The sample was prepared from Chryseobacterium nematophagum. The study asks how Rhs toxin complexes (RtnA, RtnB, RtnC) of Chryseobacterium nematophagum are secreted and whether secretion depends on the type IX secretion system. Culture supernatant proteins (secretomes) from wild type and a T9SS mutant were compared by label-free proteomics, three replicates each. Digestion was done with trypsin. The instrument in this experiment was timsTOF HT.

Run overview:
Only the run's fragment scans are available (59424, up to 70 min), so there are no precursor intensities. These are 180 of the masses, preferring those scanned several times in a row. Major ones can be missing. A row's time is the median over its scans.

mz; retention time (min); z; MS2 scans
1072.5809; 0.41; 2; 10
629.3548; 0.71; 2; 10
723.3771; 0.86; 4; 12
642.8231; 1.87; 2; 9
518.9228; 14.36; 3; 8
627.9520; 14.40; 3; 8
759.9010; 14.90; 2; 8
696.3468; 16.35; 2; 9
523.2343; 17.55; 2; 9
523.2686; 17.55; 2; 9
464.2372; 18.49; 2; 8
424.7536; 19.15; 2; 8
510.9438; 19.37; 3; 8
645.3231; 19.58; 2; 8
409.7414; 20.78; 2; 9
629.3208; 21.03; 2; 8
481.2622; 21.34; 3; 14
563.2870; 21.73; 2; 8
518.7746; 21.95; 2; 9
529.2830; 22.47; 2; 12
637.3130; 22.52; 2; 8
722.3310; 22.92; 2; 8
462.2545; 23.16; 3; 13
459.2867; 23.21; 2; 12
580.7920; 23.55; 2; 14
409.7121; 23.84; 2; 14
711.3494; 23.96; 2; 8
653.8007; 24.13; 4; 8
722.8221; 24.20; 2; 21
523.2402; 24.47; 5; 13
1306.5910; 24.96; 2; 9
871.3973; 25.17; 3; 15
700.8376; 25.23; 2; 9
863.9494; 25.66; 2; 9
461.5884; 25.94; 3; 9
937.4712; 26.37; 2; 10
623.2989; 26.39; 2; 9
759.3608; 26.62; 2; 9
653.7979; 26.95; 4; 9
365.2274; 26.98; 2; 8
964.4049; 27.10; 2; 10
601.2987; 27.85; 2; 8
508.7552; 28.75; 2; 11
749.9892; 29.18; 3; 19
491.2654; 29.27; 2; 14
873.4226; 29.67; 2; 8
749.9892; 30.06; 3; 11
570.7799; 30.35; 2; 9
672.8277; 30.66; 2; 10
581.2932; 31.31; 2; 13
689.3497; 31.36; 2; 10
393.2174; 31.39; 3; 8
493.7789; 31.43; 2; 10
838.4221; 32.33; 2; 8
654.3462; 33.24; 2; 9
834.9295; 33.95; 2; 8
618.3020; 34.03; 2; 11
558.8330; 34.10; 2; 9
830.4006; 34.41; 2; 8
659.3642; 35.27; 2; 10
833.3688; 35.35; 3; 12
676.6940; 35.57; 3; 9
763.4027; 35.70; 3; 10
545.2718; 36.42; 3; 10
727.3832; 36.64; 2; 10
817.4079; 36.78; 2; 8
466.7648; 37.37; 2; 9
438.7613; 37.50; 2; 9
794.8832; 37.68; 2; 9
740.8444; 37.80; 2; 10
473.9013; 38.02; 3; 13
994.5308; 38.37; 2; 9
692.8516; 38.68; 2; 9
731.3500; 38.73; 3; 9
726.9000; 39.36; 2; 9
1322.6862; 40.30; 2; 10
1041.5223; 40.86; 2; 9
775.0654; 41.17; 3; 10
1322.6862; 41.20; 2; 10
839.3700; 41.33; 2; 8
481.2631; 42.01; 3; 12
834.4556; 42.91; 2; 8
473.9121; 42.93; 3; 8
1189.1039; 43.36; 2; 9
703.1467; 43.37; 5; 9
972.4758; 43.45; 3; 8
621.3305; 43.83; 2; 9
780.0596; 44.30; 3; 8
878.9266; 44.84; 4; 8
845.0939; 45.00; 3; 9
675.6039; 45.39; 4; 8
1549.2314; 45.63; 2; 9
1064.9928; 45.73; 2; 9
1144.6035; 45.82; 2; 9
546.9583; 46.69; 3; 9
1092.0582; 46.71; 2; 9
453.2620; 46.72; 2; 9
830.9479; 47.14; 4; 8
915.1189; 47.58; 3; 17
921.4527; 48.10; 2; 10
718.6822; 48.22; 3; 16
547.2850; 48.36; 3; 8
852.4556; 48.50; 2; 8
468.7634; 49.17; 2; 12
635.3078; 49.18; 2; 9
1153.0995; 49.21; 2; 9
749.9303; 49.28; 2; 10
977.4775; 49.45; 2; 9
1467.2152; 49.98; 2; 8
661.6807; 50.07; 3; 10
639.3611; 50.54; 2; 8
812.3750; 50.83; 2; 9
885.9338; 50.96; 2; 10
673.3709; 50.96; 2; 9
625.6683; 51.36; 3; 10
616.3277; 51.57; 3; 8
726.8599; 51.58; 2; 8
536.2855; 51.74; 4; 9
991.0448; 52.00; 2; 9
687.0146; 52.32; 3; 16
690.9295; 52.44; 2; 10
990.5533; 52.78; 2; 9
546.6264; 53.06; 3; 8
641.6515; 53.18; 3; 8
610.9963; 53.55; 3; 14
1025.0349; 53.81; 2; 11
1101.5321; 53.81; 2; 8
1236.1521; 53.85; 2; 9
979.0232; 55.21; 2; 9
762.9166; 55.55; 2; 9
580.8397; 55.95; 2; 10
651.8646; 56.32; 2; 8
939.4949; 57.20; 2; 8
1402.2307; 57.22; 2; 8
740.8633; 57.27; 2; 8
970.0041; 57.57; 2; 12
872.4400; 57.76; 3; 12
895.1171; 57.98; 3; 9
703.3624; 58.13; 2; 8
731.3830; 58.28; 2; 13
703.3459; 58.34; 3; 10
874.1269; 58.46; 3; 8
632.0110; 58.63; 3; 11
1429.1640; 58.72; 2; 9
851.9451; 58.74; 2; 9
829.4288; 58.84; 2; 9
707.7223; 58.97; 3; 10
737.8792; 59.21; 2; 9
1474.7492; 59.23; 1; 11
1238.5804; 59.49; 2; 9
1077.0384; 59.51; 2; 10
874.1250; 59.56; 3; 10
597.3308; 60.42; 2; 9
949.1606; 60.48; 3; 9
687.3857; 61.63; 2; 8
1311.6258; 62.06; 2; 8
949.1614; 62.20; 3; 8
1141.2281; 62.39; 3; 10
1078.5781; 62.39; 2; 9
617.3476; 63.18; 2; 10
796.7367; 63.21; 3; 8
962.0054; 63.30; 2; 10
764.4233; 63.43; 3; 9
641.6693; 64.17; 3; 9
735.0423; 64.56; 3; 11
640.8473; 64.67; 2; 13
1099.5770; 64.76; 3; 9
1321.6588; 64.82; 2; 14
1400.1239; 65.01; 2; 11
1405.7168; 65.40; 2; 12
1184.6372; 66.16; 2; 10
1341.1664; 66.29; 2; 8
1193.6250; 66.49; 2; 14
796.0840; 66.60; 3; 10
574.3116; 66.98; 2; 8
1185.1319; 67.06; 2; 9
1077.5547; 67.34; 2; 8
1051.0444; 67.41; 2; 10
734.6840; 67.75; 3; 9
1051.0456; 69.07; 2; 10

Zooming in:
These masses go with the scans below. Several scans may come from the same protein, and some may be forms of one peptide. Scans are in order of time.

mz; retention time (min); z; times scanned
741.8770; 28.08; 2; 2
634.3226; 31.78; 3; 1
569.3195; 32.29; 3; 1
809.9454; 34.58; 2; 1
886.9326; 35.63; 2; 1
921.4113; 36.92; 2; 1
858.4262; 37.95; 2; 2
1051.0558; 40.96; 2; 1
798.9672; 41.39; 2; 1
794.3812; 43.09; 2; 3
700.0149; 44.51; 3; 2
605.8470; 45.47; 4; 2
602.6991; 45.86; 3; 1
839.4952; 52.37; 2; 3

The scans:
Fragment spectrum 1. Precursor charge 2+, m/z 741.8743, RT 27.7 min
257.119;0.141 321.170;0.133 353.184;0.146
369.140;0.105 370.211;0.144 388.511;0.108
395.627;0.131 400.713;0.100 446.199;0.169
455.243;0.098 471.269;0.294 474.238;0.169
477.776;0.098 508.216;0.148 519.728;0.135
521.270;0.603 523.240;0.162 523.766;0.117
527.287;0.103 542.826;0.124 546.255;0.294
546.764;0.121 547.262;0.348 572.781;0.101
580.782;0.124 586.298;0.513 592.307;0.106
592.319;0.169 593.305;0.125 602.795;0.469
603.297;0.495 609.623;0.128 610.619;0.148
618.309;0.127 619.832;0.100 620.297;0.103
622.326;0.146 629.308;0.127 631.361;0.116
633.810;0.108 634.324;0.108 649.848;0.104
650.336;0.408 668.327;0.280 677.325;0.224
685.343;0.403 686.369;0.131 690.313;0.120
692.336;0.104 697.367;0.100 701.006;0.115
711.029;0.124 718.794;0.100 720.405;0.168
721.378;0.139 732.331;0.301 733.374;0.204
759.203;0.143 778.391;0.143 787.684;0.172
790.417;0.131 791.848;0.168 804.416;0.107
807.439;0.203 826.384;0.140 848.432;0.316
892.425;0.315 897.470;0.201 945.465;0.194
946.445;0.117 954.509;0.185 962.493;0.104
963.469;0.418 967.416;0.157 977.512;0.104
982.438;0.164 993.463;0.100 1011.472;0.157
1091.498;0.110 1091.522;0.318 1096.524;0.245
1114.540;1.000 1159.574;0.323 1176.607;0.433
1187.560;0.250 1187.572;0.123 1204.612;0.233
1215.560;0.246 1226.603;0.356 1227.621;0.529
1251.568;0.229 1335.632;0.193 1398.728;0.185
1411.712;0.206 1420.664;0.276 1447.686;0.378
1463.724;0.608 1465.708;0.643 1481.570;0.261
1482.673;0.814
Labelled peaks:
| m/z | ion |
|---|---|
| 471.27 | b4 |
| 546.26 | b9^2 |
| 586.30 | b5 |
| 602.80 | b10^2 |
| 603.30 | b10^2 13C |
| 634.32 | y5 |
| 668.33 | b11^2 |
| 732.33 | b6-NH3 |
| 848.43 | b7 |
| 993.46 | y8-H2O |
| 1011.47 | y8 |
| 1091.52 | b9 |
| 1176.61 | a10 |
| 1187.57 | b10-NH3 |
| 1204.61 | b10 |
| 1335.63 | b11 |
Sequence: ARKDDYVNELMK at M+1
How sure: 0.95

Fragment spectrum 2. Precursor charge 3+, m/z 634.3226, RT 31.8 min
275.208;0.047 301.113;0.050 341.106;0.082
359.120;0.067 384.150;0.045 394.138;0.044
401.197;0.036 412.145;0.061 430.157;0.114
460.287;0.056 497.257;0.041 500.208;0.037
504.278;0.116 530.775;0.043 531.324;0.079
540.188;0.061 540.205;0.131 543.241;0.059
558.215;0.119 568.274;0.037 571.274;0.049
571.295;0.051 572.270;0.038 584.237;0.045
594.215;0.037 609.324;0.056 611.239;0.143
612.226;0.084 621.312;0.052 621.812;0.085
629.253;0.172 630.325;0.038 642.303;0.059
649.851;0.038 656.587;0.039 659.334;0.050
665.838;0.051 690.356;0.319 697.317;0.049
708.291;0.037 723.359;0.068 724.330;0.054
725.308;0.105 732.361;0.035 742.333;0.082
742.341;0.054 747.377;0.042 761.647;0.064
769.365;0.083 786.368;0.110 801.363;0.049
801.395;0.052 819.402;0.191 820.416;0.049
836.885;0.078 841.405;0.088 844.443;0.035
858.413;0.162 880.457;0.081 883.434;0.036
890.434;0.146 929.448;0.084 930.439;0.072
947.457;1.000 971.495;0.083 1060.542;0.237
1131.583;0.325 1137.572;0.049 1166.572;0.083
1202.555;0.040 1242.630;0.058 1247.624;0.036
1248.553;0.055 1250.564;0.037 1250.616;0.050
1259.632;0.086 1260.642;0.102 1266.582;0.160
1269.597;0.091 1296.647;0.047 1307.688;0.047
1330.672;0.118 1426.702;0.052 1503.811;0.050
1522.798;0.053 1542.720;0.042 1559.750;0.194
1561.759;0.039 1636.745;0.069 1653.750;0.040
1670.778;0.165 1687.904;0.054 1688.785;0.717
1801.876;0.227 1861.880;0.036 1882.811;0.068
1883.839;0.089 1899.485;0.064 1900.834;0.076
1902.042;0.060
Labelled peaks:
| m/z | ion |
|---|---|
| 275.21 | y2 |
| 301.11 | DNA internal |
| 341.11 | EDN-H2O internal |
| 359.12 | EDN internal |
| 401.20 | y6-H2O^2 |
| 430.16 | EDNA internal |
| 504.28 | y4 |
| 530.78 | y9^2 |
| 571.27 | b5 |
| 621.31 | y11-H2O^2 |
| 621.81 | y11-NH3^2 |
| 630.33 | y11^2 |
| 642.30 | b6 |
| 665.84 | y12^2 |
| 690.36 | y5 |
| 801.40 | y6-H2O |
| 819.40 | y6 |
| 841.41 | b8 |
| 890.43 | y7 |
| 929.45 | y8-H2O |
| 930.44 | y8-NH3 |
| 947.46 | y8 |
| 1060.54 | y9 |
| 1131.58 | y10 |
| 1259.63 | y11 |
| 1260.64 | y11 13C |
| 1330.67 | y12 |
| 1426.70 | y13-H2O |
| 1542.72 | y14-NH3 |
| 1559.75 | y14 |
| 1670.78 | y15-H2O |
| 1688.79 | y15 |
| 1801.88 | y16 |
Sequence: VIEDNAQAIGAEWNDKK
How sure: 0.99

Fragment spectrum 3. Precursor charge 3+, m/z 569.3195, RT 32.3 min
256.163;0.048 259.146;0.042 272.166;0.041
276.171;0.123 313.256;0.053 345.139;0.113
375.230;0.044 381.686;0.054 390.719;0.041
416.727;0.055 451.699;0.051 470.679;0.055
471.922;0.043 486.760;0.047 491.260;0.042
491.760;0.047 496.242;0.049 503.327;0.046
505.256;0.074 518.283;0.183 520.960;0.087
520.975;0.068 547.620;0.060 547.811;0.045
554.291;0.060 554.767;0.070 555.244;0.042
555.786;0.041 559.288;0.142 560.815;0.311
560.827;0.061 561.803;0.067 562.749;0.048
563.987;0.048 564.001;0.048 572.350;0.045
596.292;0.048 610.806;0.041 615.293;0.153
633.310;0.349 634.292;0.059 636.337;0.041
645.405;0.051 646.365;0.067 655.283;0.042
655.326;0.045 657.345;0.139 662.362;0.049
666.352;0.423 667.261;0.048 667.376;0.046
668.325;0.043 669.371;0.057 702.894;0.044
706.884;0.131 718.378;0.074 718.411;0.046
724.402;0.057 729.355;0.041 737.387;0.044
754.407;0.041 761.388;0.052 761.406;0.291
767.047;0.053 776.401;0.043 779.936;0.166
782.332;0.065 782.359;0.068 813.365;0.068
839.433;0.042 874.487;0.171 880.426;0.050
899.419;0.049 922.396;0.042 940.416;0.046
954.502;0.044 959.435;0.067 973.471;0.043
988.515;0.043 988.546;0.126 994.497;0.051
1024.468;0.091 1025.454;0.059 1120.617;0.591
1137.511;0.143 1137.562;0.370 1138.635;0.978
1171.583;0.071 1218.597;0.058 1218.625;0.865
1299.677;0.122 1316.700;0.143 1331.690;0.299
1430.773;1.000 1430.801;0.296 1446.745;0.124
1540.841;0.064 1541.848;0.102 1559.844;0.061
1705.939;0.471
Labelled peaks:
| m/z | ion |
|---|---|
| 259.15 | b2-NH3 |
| 276.17 | b2 |
| 345.14 | TEN internal |
| 416.73 | b7^2 |
| 518.28 | y4 |
| 559.29 | y9^2 |
| 572.35 | b5-NH3 |
| 615.29 | y5-H2O |
| 633.31 | y5 |
| 657.35 | y11-H2O^2 |
| 666.35 | y11^2 |
| 706.88 | y12-H2O^2 |
| 718.41 | b6 |
| 761.41 | y6 |
| 779.94 | y13^2 |
| 874.49 | y7 |
| 988.55 | y8 |
| 1218.63 | y10 |
| 1299.68 | b11-H2O |
| 1331.69 | y11 |
| 1430.77 | y12 |
| 1446.75 | b12 |
| 1540.84 | y13-H2O |
| 1541.85 | b13-H2O |
| 1559.84 | b13 |
| 1705.94 | precursor |
Sequence: FKVLTENIKDEELK
How sure: 0.99

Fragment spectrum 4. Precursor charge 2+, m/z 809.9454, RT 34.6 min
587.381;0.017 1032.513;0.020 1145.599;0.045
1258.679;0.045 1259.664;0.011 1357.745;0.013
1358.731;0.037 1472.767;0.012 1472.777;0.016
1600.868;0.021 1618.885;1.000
Labelled peaks:
| m/z | ion |
|---|---|
| 587.38 | y5 |
| 1032.51 | b9 |
| 1145.60 | b10 |
| 1258.68 | b11 |
| 1259.66 | y11 |
| 1357.75 | b12 |
| 1358.73 | y12 |
| 1472.78 | b13 |
| 1618.89 | precursor |
Sequence: FIVQGSREDLIVDK
How sure: 0.99

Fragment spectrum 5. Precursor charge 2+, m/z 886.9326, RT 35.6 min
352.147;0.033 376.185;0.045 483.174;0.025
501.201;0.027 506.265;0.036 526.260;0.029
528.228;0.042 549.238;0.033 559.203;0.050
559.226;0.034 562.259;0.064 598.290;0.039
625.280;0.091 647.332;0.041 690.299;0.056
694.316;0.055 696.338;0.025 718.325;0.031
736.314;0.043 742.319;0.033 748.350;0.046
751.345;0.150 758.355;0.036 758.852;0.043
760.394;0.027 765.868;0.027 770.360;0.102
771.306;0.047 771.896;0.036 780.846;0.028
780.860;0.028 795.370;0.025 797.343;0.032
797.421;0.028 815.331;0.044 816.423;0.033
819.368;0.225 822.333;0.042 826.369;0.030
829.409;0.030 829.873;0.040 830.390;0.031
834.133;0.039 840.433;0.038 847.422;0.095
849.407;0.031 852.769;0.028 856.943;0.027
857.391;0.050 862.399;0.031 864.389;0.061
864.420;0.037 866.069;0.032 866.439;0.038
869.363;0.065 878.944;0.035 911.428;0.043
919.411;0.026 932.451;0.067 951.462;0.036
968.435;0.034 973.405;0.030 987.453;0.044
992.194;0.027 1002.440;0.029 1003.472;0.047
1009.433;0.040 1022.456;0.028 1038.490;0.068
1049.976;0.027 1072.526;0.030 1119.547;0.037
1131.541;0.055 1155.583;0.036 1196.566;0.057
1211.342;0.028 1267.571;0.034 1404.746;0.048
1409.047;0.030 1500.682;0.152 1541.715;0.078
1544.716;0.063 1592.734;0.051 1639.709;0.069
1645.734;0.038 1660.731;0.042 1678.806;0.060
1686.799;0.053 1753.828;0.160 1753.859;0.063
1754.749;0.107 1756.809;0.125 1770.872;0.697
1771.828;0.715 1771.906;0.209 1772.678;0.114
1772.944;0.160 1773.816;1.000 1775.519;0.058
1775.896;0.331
Compared with scan 2, this peptide measures about 128.10 Da lighter. Moved by the same mass: that scan's y4 to 376.19 (y3 here), y5 to 562.26 (y4 here), y8 to 819.37 (y7 here), y9 to 932.45 (y8 here), y10 to 1003.47 (y9 here).
Labelled peaks:
| m/z | ion |
|---|---|
| 376.19 | y3 |
| 562.26 | y4 |
| 625.28 | b6-NH3 |
| 770.36 | b7 |
| 780.85 | y14^2 |
| 819.37 | y7 |
| 932.45 | y8 |
| 1003.47 | y9 |
| 1131.54 | y10 |
Sequence: VIEDNAQAIGAEWNDK
How sure: 0.90

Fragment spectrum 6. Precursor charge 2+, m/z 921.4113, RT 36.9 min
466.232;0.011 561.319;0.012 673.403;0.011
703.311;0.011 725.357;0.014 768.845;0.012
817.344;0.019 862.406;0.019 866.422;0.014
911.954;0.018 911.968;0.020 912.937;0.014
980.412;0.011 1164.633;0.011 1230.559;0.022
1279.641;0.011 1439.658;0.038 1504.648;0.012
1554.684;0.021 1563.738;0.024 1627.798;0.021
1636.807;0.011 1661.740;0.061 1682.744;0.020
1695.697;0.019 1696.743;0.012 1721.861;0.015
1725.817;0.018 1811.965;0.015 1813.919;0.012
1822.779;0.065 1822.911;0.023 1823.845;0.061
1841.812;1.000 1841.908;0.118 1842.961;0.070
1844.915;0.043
Labelled peaks:
| m/z | ion |
|---|---|
| 703.31 | y5 |
| 725.36 | b6 |
| 817.34 | y6 |
| 862.41 | b7 |
| 980.41 | y7 |
| 1230.56 | y9 |
| 1504.65 | b12 |
| 1563.74 | y12 |
| 1661.74 | y13-NH3 |
| 1841.81 | precursor |
Sequence: YDYGIIHYNSYDYR
How sure: 0.90

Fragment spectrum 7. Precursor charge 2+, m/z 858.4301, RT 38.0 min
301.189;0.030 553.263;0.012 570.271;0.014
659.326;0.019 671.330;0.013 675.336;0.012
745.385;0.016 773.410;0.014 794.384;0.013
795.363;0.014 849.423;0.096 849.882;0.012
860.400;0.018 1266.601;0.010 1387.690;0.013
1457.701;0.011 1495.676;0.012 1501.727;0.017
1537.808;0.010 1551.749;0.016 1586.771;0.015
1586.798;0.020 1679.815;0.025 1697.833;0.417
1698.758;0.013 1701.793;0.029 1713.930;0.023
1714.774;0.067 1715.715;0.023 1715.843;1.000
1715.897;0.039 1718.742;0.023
Labelled peaks:
| m/z | ion |
|---|---|
| 301.19 | y3 |
| 553.26 | b12^2 |
| 794.38 | y16^2 |
| 849.42 | precursor-H2O^2 |
| 1495.68 | b15-NH3 |
| 1551.75 | b16-H2O |
| 1715.84 | precursor |
Sequence: KSGNLGDAAGFSFYPGK
How sure: 0.60

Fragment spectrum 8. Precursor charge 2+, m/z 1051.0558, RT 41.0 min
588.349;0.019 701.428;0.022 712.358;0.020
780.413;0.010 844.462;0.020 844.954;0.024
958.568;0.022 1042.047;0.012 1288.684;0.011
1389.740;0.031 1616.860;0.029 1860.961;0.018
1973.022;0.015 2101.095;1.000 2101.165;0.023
Labelled peaks:
| m/z | ion |
|---|---|
| 588.35 | y5 |
| 701.43 | y6 |
| 712.36 | b9 |
| 780.41 | y14^2 |
| 844.46 | y16^2 |
| 958.57 | y8 |
| 1042.05 | precursor-H2O^2 |
| 1288.68 | y11 |
| 1389.74 | y12 |
| 1616.86 | y15 |
| 1973.02 | y19 |
| 2101.10 | precursor |
Sequence: GALGDAGGITTNDEKLAQTIR
How sure: 0.90

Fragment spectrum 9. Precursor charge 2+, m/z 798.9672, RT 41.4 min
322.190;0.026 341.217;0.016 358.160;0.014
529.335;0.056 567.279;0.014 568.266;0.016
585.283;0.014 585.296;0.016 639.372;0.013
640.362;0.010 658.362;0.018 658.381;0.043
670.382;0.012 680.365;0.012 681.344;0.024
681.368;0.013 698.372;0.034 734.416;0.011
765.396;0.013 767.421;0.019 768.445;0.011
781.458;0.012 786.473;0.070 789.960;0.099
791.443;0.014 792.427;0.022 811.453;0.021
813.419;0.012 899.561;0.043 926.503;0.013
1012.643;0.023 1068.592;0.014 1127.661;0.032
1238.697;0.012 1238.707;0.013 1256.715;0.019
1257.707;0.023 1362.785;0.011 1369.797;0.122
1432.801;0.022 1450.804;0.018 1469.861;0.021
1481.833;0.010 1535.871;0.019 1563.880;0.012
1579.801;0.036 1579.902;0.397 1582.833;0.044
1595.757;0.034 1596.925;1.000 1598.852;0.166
Labelled peaks:
| m/z | ion |
|---|---|
| 341.22 | b3 |
| 358.16 | IED internal |
| 529.34 | y5 |
| 567.28 | b5-H2O |
| 568.27 | b5-NH3 |
| 585.28 | b5 |
| 640.36 | y6-H2O |
| 658.38 | y6 |
| 670.38 | a6 |
| 680.37 | b6-H2O |
| 681.34 | b6-NH3 |
| 698.37 | b6 |
| 786.47 | y7 |
| 789.96 | precursor-H2O^2 |
| 811.45 | b7 |
| 899.56 | y8 |
| 1012.64 | y9 |
| 1068.59 | b9 |
| 1127.66 | y10 |
| 1238.70 | y11-H2O |
| 1256.72 | y11 |
| 1369.80 | y12 |
| 1432.80 | b13-H2O |
| 1450.80 | b13 |
| 1596.93 | precursor |
Sequence: QVIEDLIKEPTLAK
How sure: 0.99

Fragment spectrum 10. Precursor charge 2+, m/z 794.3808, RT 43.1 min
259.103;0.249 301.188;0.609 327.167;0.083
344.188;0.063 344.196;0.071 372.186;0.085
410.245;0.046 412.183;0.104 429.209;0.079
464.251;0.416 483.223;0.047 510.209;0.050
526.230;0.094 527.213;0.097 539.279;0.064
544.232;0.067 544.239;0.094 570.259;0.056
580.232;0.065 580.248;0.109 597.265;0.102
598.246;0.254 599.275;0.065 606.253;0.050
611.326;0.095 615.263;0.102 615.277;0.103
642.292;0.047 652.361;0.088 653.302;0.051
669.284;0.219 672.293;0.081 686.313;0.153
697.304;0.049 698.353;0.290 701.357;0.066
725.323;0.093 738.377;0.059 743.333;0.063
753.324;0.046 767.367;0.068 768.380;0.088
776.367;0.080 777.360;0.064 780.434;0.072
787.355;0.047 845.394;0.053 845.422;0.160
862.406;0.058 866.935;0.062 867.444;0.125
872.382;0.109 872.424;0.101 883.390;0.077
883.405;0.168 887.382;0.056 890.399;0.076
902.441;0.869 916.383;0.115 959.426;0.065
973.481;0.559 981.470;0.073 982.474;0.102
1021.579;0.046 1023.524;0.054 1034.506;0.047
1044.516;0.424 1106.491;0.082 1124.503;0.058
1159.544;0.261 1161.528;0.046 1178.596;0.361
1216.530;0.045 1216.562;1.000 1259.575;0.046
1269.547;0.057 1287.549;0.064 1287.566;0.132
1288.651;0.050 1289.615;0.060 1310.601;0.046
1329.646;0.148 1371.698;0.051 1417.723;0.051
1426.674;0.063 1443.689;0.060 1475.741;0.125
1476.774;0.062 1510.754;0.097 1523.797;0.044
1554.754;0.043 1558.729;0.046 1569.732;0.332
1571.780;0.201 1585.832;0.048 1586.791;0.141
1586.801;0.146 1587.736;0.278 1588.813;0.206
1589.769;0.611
Labelled peaks:
| m/z | ion |
|---|---|
| 259.10 | b3 |
| 301.19 | y3 |
| 344.20 | a4 |
| 372.19 | b4 |
| 412.18 | b5-NH3 |
| 429.21 | b5 |
| 464.25 | y4 |
| 526.23 | b6-H2O |
| 527.21 | b6-NH3 |
| 544.24 | b6 |
| 597.27 | b7-H2O |
| 598.25 | b7-NH3 |
| 611.33 | y5 |
| 615.28 | b7 |
| 669.28 | b8-NH3 |
| 686.31 | b8 |
| 698.35 | y6 |
| 725.32 | b9-H2O |
| 743.33 | b9 |
| 845.42 | y7 |
| 862.41 | a10 |
| 872.38 | b10-H2O |
| 890.40 | b10 |
| 902.44 | y8 |
| 959.43 | b11-H2O |
| 973.48 | y9 |
| 1044.52 | y10 |
| 1106.49 | b12-H2O |
| 1124.50 | b12 |
| 1159.54 | y11 |
| 1216.56 | y12 |
| 1259.58 | a13 |
| 1269.55 | b13-H2O |
| 1287.57 | b13 |
| 1329.65 | y13 |
| 1426.67 | y14-NH3 |
| 1443.69 | y14 |
| 1587.74 | precursor |
Sequence: SGNLGDAAGFSFYPGK
How sure: 0.99

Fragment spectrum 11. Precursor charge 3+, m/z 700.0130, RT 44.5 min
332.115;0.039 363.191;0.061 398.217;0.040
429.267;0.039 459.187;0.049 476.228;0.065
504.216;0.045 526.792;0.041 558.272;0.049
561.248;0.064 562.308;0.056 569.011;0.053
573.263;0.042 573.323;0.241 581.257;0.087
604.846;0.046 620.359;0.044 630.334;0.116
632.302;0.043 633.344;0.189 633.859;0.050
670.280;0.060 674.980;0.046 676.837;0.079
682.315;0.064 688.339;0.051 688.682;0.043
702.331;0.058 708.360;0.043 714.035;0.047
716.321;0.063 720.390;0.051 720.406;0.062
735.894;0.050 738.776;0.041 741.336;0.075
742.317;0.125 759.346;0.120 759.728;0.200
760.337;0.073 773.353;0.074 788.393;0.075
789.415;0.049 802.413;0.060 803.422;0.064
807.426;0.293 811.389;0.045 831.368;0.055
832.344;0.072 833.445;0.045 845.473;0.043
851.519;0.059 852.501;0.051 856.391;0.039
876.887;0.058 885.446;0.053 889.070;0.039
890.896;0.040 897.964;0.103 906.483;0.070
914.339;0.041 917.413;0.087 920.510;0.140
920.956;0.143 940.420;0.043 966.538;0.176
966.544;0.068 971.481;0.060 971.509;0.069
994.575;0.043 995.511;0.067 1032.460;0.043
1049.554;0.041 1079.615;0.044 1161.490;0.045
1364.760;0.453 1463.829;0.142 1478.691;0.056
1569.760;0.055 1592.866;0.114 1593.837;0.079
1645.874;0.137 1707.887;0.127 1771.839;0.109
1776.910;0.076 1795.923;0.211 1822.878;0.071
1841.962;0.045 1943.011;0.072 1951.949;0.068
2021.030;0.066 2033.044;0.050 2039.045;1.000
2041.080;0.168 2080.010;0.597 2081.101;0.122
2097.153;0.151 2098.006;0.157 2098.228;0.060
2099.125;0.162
Labelled peaks:
| m/z | ion |
|---|---|
| 363.19 | y3 |
| 573.32 | y5 |
| 581.26 | b9-NH3^2 |
| 720.39 | y6 |
| 789.42 | y7-H2O |
| 807.43 | y7 |
| 885.45 | y14^2 |
| 917.41 | b7-H2O |
| 920.51 | y8 |
| 920.96 | y15^2 |
| 1032.46 | b8-NH3 |
| 1049.55 | y9 |
| 1161.49 | b9-NH3 |
| 1478.69 | y12 |
| 1822.88 | b15 |
| 1951.95 | y16-H2O |
| 2098.01 | precursor |
Sequence: QEAYKEWNELSFPISEK
How sure: 0.99

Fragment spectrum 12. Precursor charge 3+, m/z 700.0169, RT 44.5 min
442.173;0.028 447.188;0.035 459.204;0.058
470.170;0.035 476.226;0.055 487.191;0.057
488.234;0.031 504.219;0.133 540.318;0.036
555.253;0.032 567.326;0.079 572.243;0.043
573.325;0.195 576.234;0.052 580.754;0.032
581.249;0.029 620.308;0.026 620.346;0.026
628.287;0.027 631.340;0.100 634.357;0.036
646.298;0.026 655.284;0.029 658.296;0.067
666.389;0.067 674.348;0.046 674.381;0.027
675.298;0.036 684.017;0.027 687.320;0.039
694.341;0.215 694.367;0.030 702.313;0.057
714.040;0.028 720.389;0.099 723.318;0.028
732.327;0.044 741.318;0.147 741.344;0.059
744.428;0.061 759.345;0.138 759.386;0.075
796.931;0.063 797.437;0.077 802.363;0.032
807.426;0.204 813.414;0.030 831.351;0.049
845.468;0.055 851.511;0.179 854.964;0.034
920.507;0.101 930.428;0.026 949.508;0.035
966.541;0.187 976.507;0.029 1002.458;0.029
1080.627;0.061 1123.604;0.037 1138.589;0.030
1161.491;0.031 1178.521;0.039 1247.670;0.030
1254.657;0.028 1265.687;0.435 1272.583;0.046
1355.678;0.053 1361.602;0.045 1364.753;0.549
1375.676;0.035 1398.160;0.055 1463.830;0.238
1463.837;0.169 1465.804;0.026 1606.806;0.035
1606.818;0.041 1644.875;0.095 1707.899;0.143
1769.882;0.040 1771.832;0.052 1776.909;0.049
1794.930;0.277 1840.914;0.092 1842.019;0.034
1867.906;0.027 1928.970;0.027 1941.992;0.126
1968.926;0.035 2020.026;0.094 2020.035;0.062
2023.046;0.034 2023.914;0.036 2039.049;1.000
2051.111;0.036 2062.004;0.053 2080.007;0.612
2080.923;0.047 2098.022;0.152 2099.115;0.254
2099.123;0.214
The same precursor as scan 11 and at about the same time. Shared peaks include that scan's y5, y6, y7 and y8.
Labelled peaks:
| m/z | ion |
|---|---|
| 459.20 | b7-H2O^2 |
| 573.33 | y5 |
| 580.75 | b9-H2O^2 |
| 581.25 | b9-NH3^2 |
| 620.31 | b5 |
| 646.30 | b10^2 |
| 694.34 | precursor-NH3^3 |
| 720.39 | y6 |
| 732.33 | b6-NH3 |
| 807.43 | y7 |
| 920.51 | y8 |
| 1161.49 | b9-NH3 |
| 1178.52 | b9 |
| 1361.60 | b11-NH3 |
| 1606.81 | y13 |
| 1769.88 | y14 |
| 1840.91 | y15 |
| 2098.02 | precursor |
Sequence: QEAYKEWNELSFPISEK
How sure: 0.90

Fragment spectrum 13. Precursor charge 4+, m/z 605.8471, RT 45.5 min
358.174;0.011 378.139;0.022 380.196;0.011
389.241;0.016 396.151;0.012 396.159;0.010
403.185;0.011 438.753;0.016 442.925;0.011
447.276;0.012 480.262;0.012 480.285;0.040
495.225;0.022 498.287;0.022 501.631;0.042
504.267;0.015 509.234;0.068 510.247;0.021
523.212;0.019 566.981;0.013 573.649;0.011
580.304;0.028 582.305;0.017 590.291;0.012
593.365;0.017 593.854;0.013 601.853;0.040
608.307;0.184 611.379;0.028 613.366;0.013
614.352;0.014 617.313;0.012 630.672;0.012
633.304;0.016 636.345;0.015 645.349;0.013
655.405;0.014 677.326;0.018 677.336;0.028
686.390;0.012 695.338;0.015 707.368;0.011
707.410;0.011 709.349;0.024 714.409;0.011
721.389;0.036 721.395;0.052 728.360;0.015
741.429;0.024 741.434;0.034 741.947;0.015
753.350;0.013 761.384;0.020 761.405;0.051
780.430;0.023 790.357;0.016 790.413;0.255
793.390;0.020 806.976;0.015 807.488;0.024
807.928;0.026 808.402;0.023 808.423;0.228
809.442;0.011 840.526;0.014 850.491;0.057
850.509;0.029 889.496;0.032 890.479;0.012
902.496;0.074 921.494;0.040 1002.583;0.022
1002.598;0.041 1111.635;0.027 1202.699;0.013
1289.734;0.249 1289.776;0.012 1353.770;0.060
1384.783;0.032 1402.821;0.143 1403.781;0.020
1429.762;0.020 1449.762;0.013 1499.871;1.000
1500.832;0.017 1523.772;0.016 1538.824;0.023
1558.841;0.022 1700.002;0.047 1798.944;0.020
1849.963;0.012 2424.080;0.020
Labelled peaks:
| m/z | ion |
|---|---|
| 378.14 | HEE-H2O internal |
| 380.20 | b3 |
| 389.24 | y3 |
| 396.15 | HEE internal |
| 504.27 | y4 |
| 509.23 | b4 |
| 590.29 | b5-H2O |
| 601.85 | y10^2 |
| 608.31 | b5 |
| 611.38 | PISSII internal |
| 633.30 | y5 |
| 721.39 | b6 |
| 741.43 | y13-H2O^2 |
| 761.41 | y6 |
| 780.43 | a7 |
| 790.41 | b7-H2O |
| 806.98 | y14^2 |
| 808.42 | b7 |
| 850.49 | y15^2 |
| 889.50 | y7 |
| 921.49 | b8 |
| 1002.58 | y8 |
| 1202.70 | y10 |
| 1289.73 | y11 |
| 1384.78 | y12-H2O |
| 1402.82 | y12 |
| 1499.87 | y13 |
| 1700.00 | y15 |
Sequence: IHEEVLSLPISSIIKKEDIEK
How sure: 0.99

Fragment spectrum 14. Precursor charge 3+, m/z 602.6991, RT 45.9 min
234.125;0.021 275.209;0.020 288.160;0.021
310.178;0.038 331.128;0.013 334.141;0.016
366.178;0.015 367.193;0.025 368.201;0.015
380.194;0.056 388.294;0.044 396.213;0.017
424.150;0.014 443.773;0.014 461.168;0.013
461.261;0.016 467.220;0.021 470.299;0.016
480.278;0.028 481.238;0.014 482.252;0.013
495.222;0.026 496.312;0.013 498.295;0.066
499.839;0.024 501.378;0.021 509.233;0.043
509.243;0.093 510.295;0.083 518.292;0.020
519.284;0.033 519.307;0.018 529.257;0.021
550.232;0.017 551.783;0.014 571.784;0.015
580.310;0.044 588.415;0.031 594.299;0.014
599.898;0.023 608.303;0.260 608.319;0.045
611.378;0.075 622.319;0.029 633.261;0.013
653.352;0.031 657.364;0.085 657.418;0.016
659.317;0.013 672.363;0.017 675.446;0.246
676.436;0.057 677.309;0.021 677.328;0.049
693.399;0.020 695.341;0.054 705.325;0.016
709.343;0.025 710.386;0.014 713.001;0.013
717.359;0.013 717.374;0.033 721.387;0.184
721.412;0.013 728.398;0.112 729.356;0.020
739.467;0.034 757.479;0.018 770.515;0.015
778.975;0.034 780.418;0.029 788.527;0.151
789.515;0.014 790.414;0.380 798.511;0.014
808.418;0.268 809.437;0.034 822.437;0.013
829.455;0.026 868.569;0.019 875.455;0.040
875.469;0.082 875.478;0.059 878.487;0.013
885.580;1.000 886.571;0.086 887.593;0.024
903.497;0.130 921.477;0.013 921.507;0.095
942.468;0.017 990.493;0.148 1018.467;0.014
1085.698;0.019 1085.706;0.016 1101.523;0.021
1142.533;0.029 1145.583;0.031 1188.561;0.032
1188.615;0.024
Against scan 13, the neutral mass is about 614.28 Da lighter. Recurring here: that scan's b3, b4, b5, b6, b7 and b8. Shifted by that mass: scan 13's y7 to 275.21 (y2 here), y8 to 388.29 (y3 here), y10 to 588.42 (y5 here), y11 to 675.45 (y6 here), y12 to 788.53 (y7 here).
Labelled peaks:
| m/z | ion |
|---|---|
| 275.21 | y2 |
| 380.19 | b3 |
| 388.29 | y3 |
| 461.26 | b8^2 |
| 495.22 | HEEV internal |
| 498.30 | PISSI internal |
| 499.84 | y9^2 |
| 501.38 | y4 |
| 509.23 | b4 |
| 580.31 | a5 |
| 588.42 | y5 |
| 599.90 | y11^2 |
| 608.30 | b5 |
| 611.38 | PISSII internal |
| 653.35 | b12^2 |
| 657.42 | y6-H2O |
| 675.45 | y6 |
| 693.40 | a6 |
| 721.39 | b6 |
| 770.52 | y7-H2O |
| 788.53 | y7 |
| 790.41 | b7-H2O |
| 808.42 | b7 |
| 885.58 | y8 |
| 903.50 | b8-H2O |
| 921.51 | b8 |
| 1085.70 | y10 |
Sequence: IHEEVLSLPISSIIKK
How sure: 0.99

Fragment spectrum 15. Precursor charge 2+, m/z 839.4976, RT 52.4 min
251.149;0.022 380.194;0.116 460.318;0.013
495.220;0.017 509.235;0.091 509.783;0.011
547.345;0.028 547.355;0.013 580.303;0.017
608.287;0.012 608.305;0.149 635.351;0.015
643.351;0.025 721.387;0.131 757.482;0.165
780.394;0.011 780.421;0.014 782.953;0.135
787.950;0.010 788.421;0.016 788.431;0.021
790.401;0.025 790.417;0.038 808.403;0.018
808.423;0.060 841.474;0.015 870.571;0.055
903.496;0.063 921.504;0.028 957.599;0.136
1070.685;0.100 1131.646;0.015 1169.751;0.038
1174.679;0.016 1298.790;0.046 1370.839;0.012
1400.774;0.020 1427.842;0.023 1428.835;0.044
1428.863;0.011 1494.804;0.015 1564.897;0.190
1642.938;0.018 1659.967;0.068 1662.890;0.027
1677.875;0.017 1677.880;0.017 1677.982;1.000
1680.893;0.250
Compared with scan 14, this peptide measures about 128.09 Da lighter. Shared peaks include that scan's b3, b4, b5, b6, b7 and b8. Shifted by that mass: that scan's y5 to 460.32 (y4 here), y6 to 547.35 (y5 here), y8 to 757.48 (y7 here), y10 to 957.60 (y9 here).
Labelled peaks:
| m/z | ion |
|---|---|
| 251.15 | b2 |
| 380.19 | b3 |
| 460.32 | y4 |
| 495.22 | HEEV internal |
| 509.24 | b4 |
| 509.78 | b9^2 |
| 547.35 | y5 |
| 608.31 | b5 |
| 721.39 | b6 |
| 757.48 | y7 |
| 780.42 | a7 |
| 782.95 | y14^2 |
| 790.42 | b7-H2O |
| 808.42 | b7 |
| 870.57 | y8 |
| 903.50 | b8-H2O |
| 921.50 | b8 |
| 957.60 | y9 |
| 1070.69 | y10 |
| 1131.65 | b10 |
| 1169.75 | y11 |
| 1298.79 | y12 |
| 1400.77 | b13-H2O |
| 1427.84 | y13 |
| 1564.90 | y14 |
| 1677.98 | precursor |
Sequence: IHEEVLSLPISSIIK
How sure: 0.99

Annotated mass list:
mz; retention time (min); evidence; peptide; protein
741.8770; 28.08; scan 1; ARKDDYVNELMK at M+1; tRNA-(Ms[2]io[6]A)-hydroxylase (A0A3M7TC54)
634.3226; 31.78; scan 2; VIEDNAQAIGAEWNDKK; DegT/DnrJ/EryC1/StrS family aminotransferase (A0A3M7LEC1)
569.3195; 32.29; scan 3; FKVLTENIKDEELK; tRNA-(Ms[2]io[6]A)-hydroxylase (A0A3M7TC54)
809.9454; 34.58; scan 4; FIVQGSREDLIVDK; tRNA-(Ms[2]io[6]A)-hydroxylase (A0A3M7TC54)
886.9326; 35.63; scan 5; VIEDNAQAIGAEWNDK; DegT/DnrJ/EryC1/StrS family aminotransferase (A0A3M7LEC1)
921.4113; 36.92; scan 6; YDYGIIHYNSYDYR; Endonuclease (A0A3M7LHG1)
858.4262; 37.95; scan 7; KSGNLGDAAGFSFYPGK (uncertain); DegT/DnrJ/EryC1/StrS family aminotransferase (A0A3M7LEC1), if the peptide is right
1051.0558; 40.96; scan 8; GALGDAGGITTNDEKLAQTIR; DegT/DnrJ/EryC1/StrS family aminotransferase (A0A3M7LEC1)
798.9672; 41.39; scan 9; QVIEDLIKEPTLAK; Endonuclease (A0A3M7LHG1)
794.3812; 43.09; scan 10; SGNLGDAAGFSFYPGK; DegT/DnrJ/EryC1/StrS family aminotransferase (A0A3M7LEC1)
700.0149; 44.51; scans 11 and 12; QEAYKEWNELSFPISEK; DegT/DnrJ/EryC1/StrS family aminotransferase (A0A3M7LEC1)
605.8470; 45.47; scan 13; IHEEVLSLPISSIIKKEDIEK; DegT/DnrJ/EryC1/StrS family aminotransferase (A0A3M7LEC1)
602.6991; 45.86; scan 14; IHEEVLSLPISSIIKK; DegT/DnrJ/EryC1/StrS family aminotransferase (A0A3M7LEC1)
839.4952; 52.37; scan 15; IHEEVLSLPISSIIK; DegT/DnrJ/EryC1/StrS family aminotransferase (A0A3M7LEC1)

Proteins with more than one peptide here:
- Scans 1, 3 and 4: 3 peptides of tRNA-(Ms[2]io[6]A)-hydroxylase (D1631_03930, A0A3M7TC54). These scans cover residues 83-108 and 123-136 of its 192 residues.
- Scans 2, 5, 8, 10, 11, 12, 13, 14 and 15: 8 peptides of DegT/DnrJ/EryC1/StrS family aminotransferase (D1632_03530, A0A3M7LEC1). These scans cover residues 157-189, 192-212 and 321-358 of its 367 residues. Scan 7 may belong here too.
- Scans 6 and 9: 2 peptides of Endonuclease (D1632_03210, A0A3M7LHG1). These scans cover residues 147-174 of its 395 residues.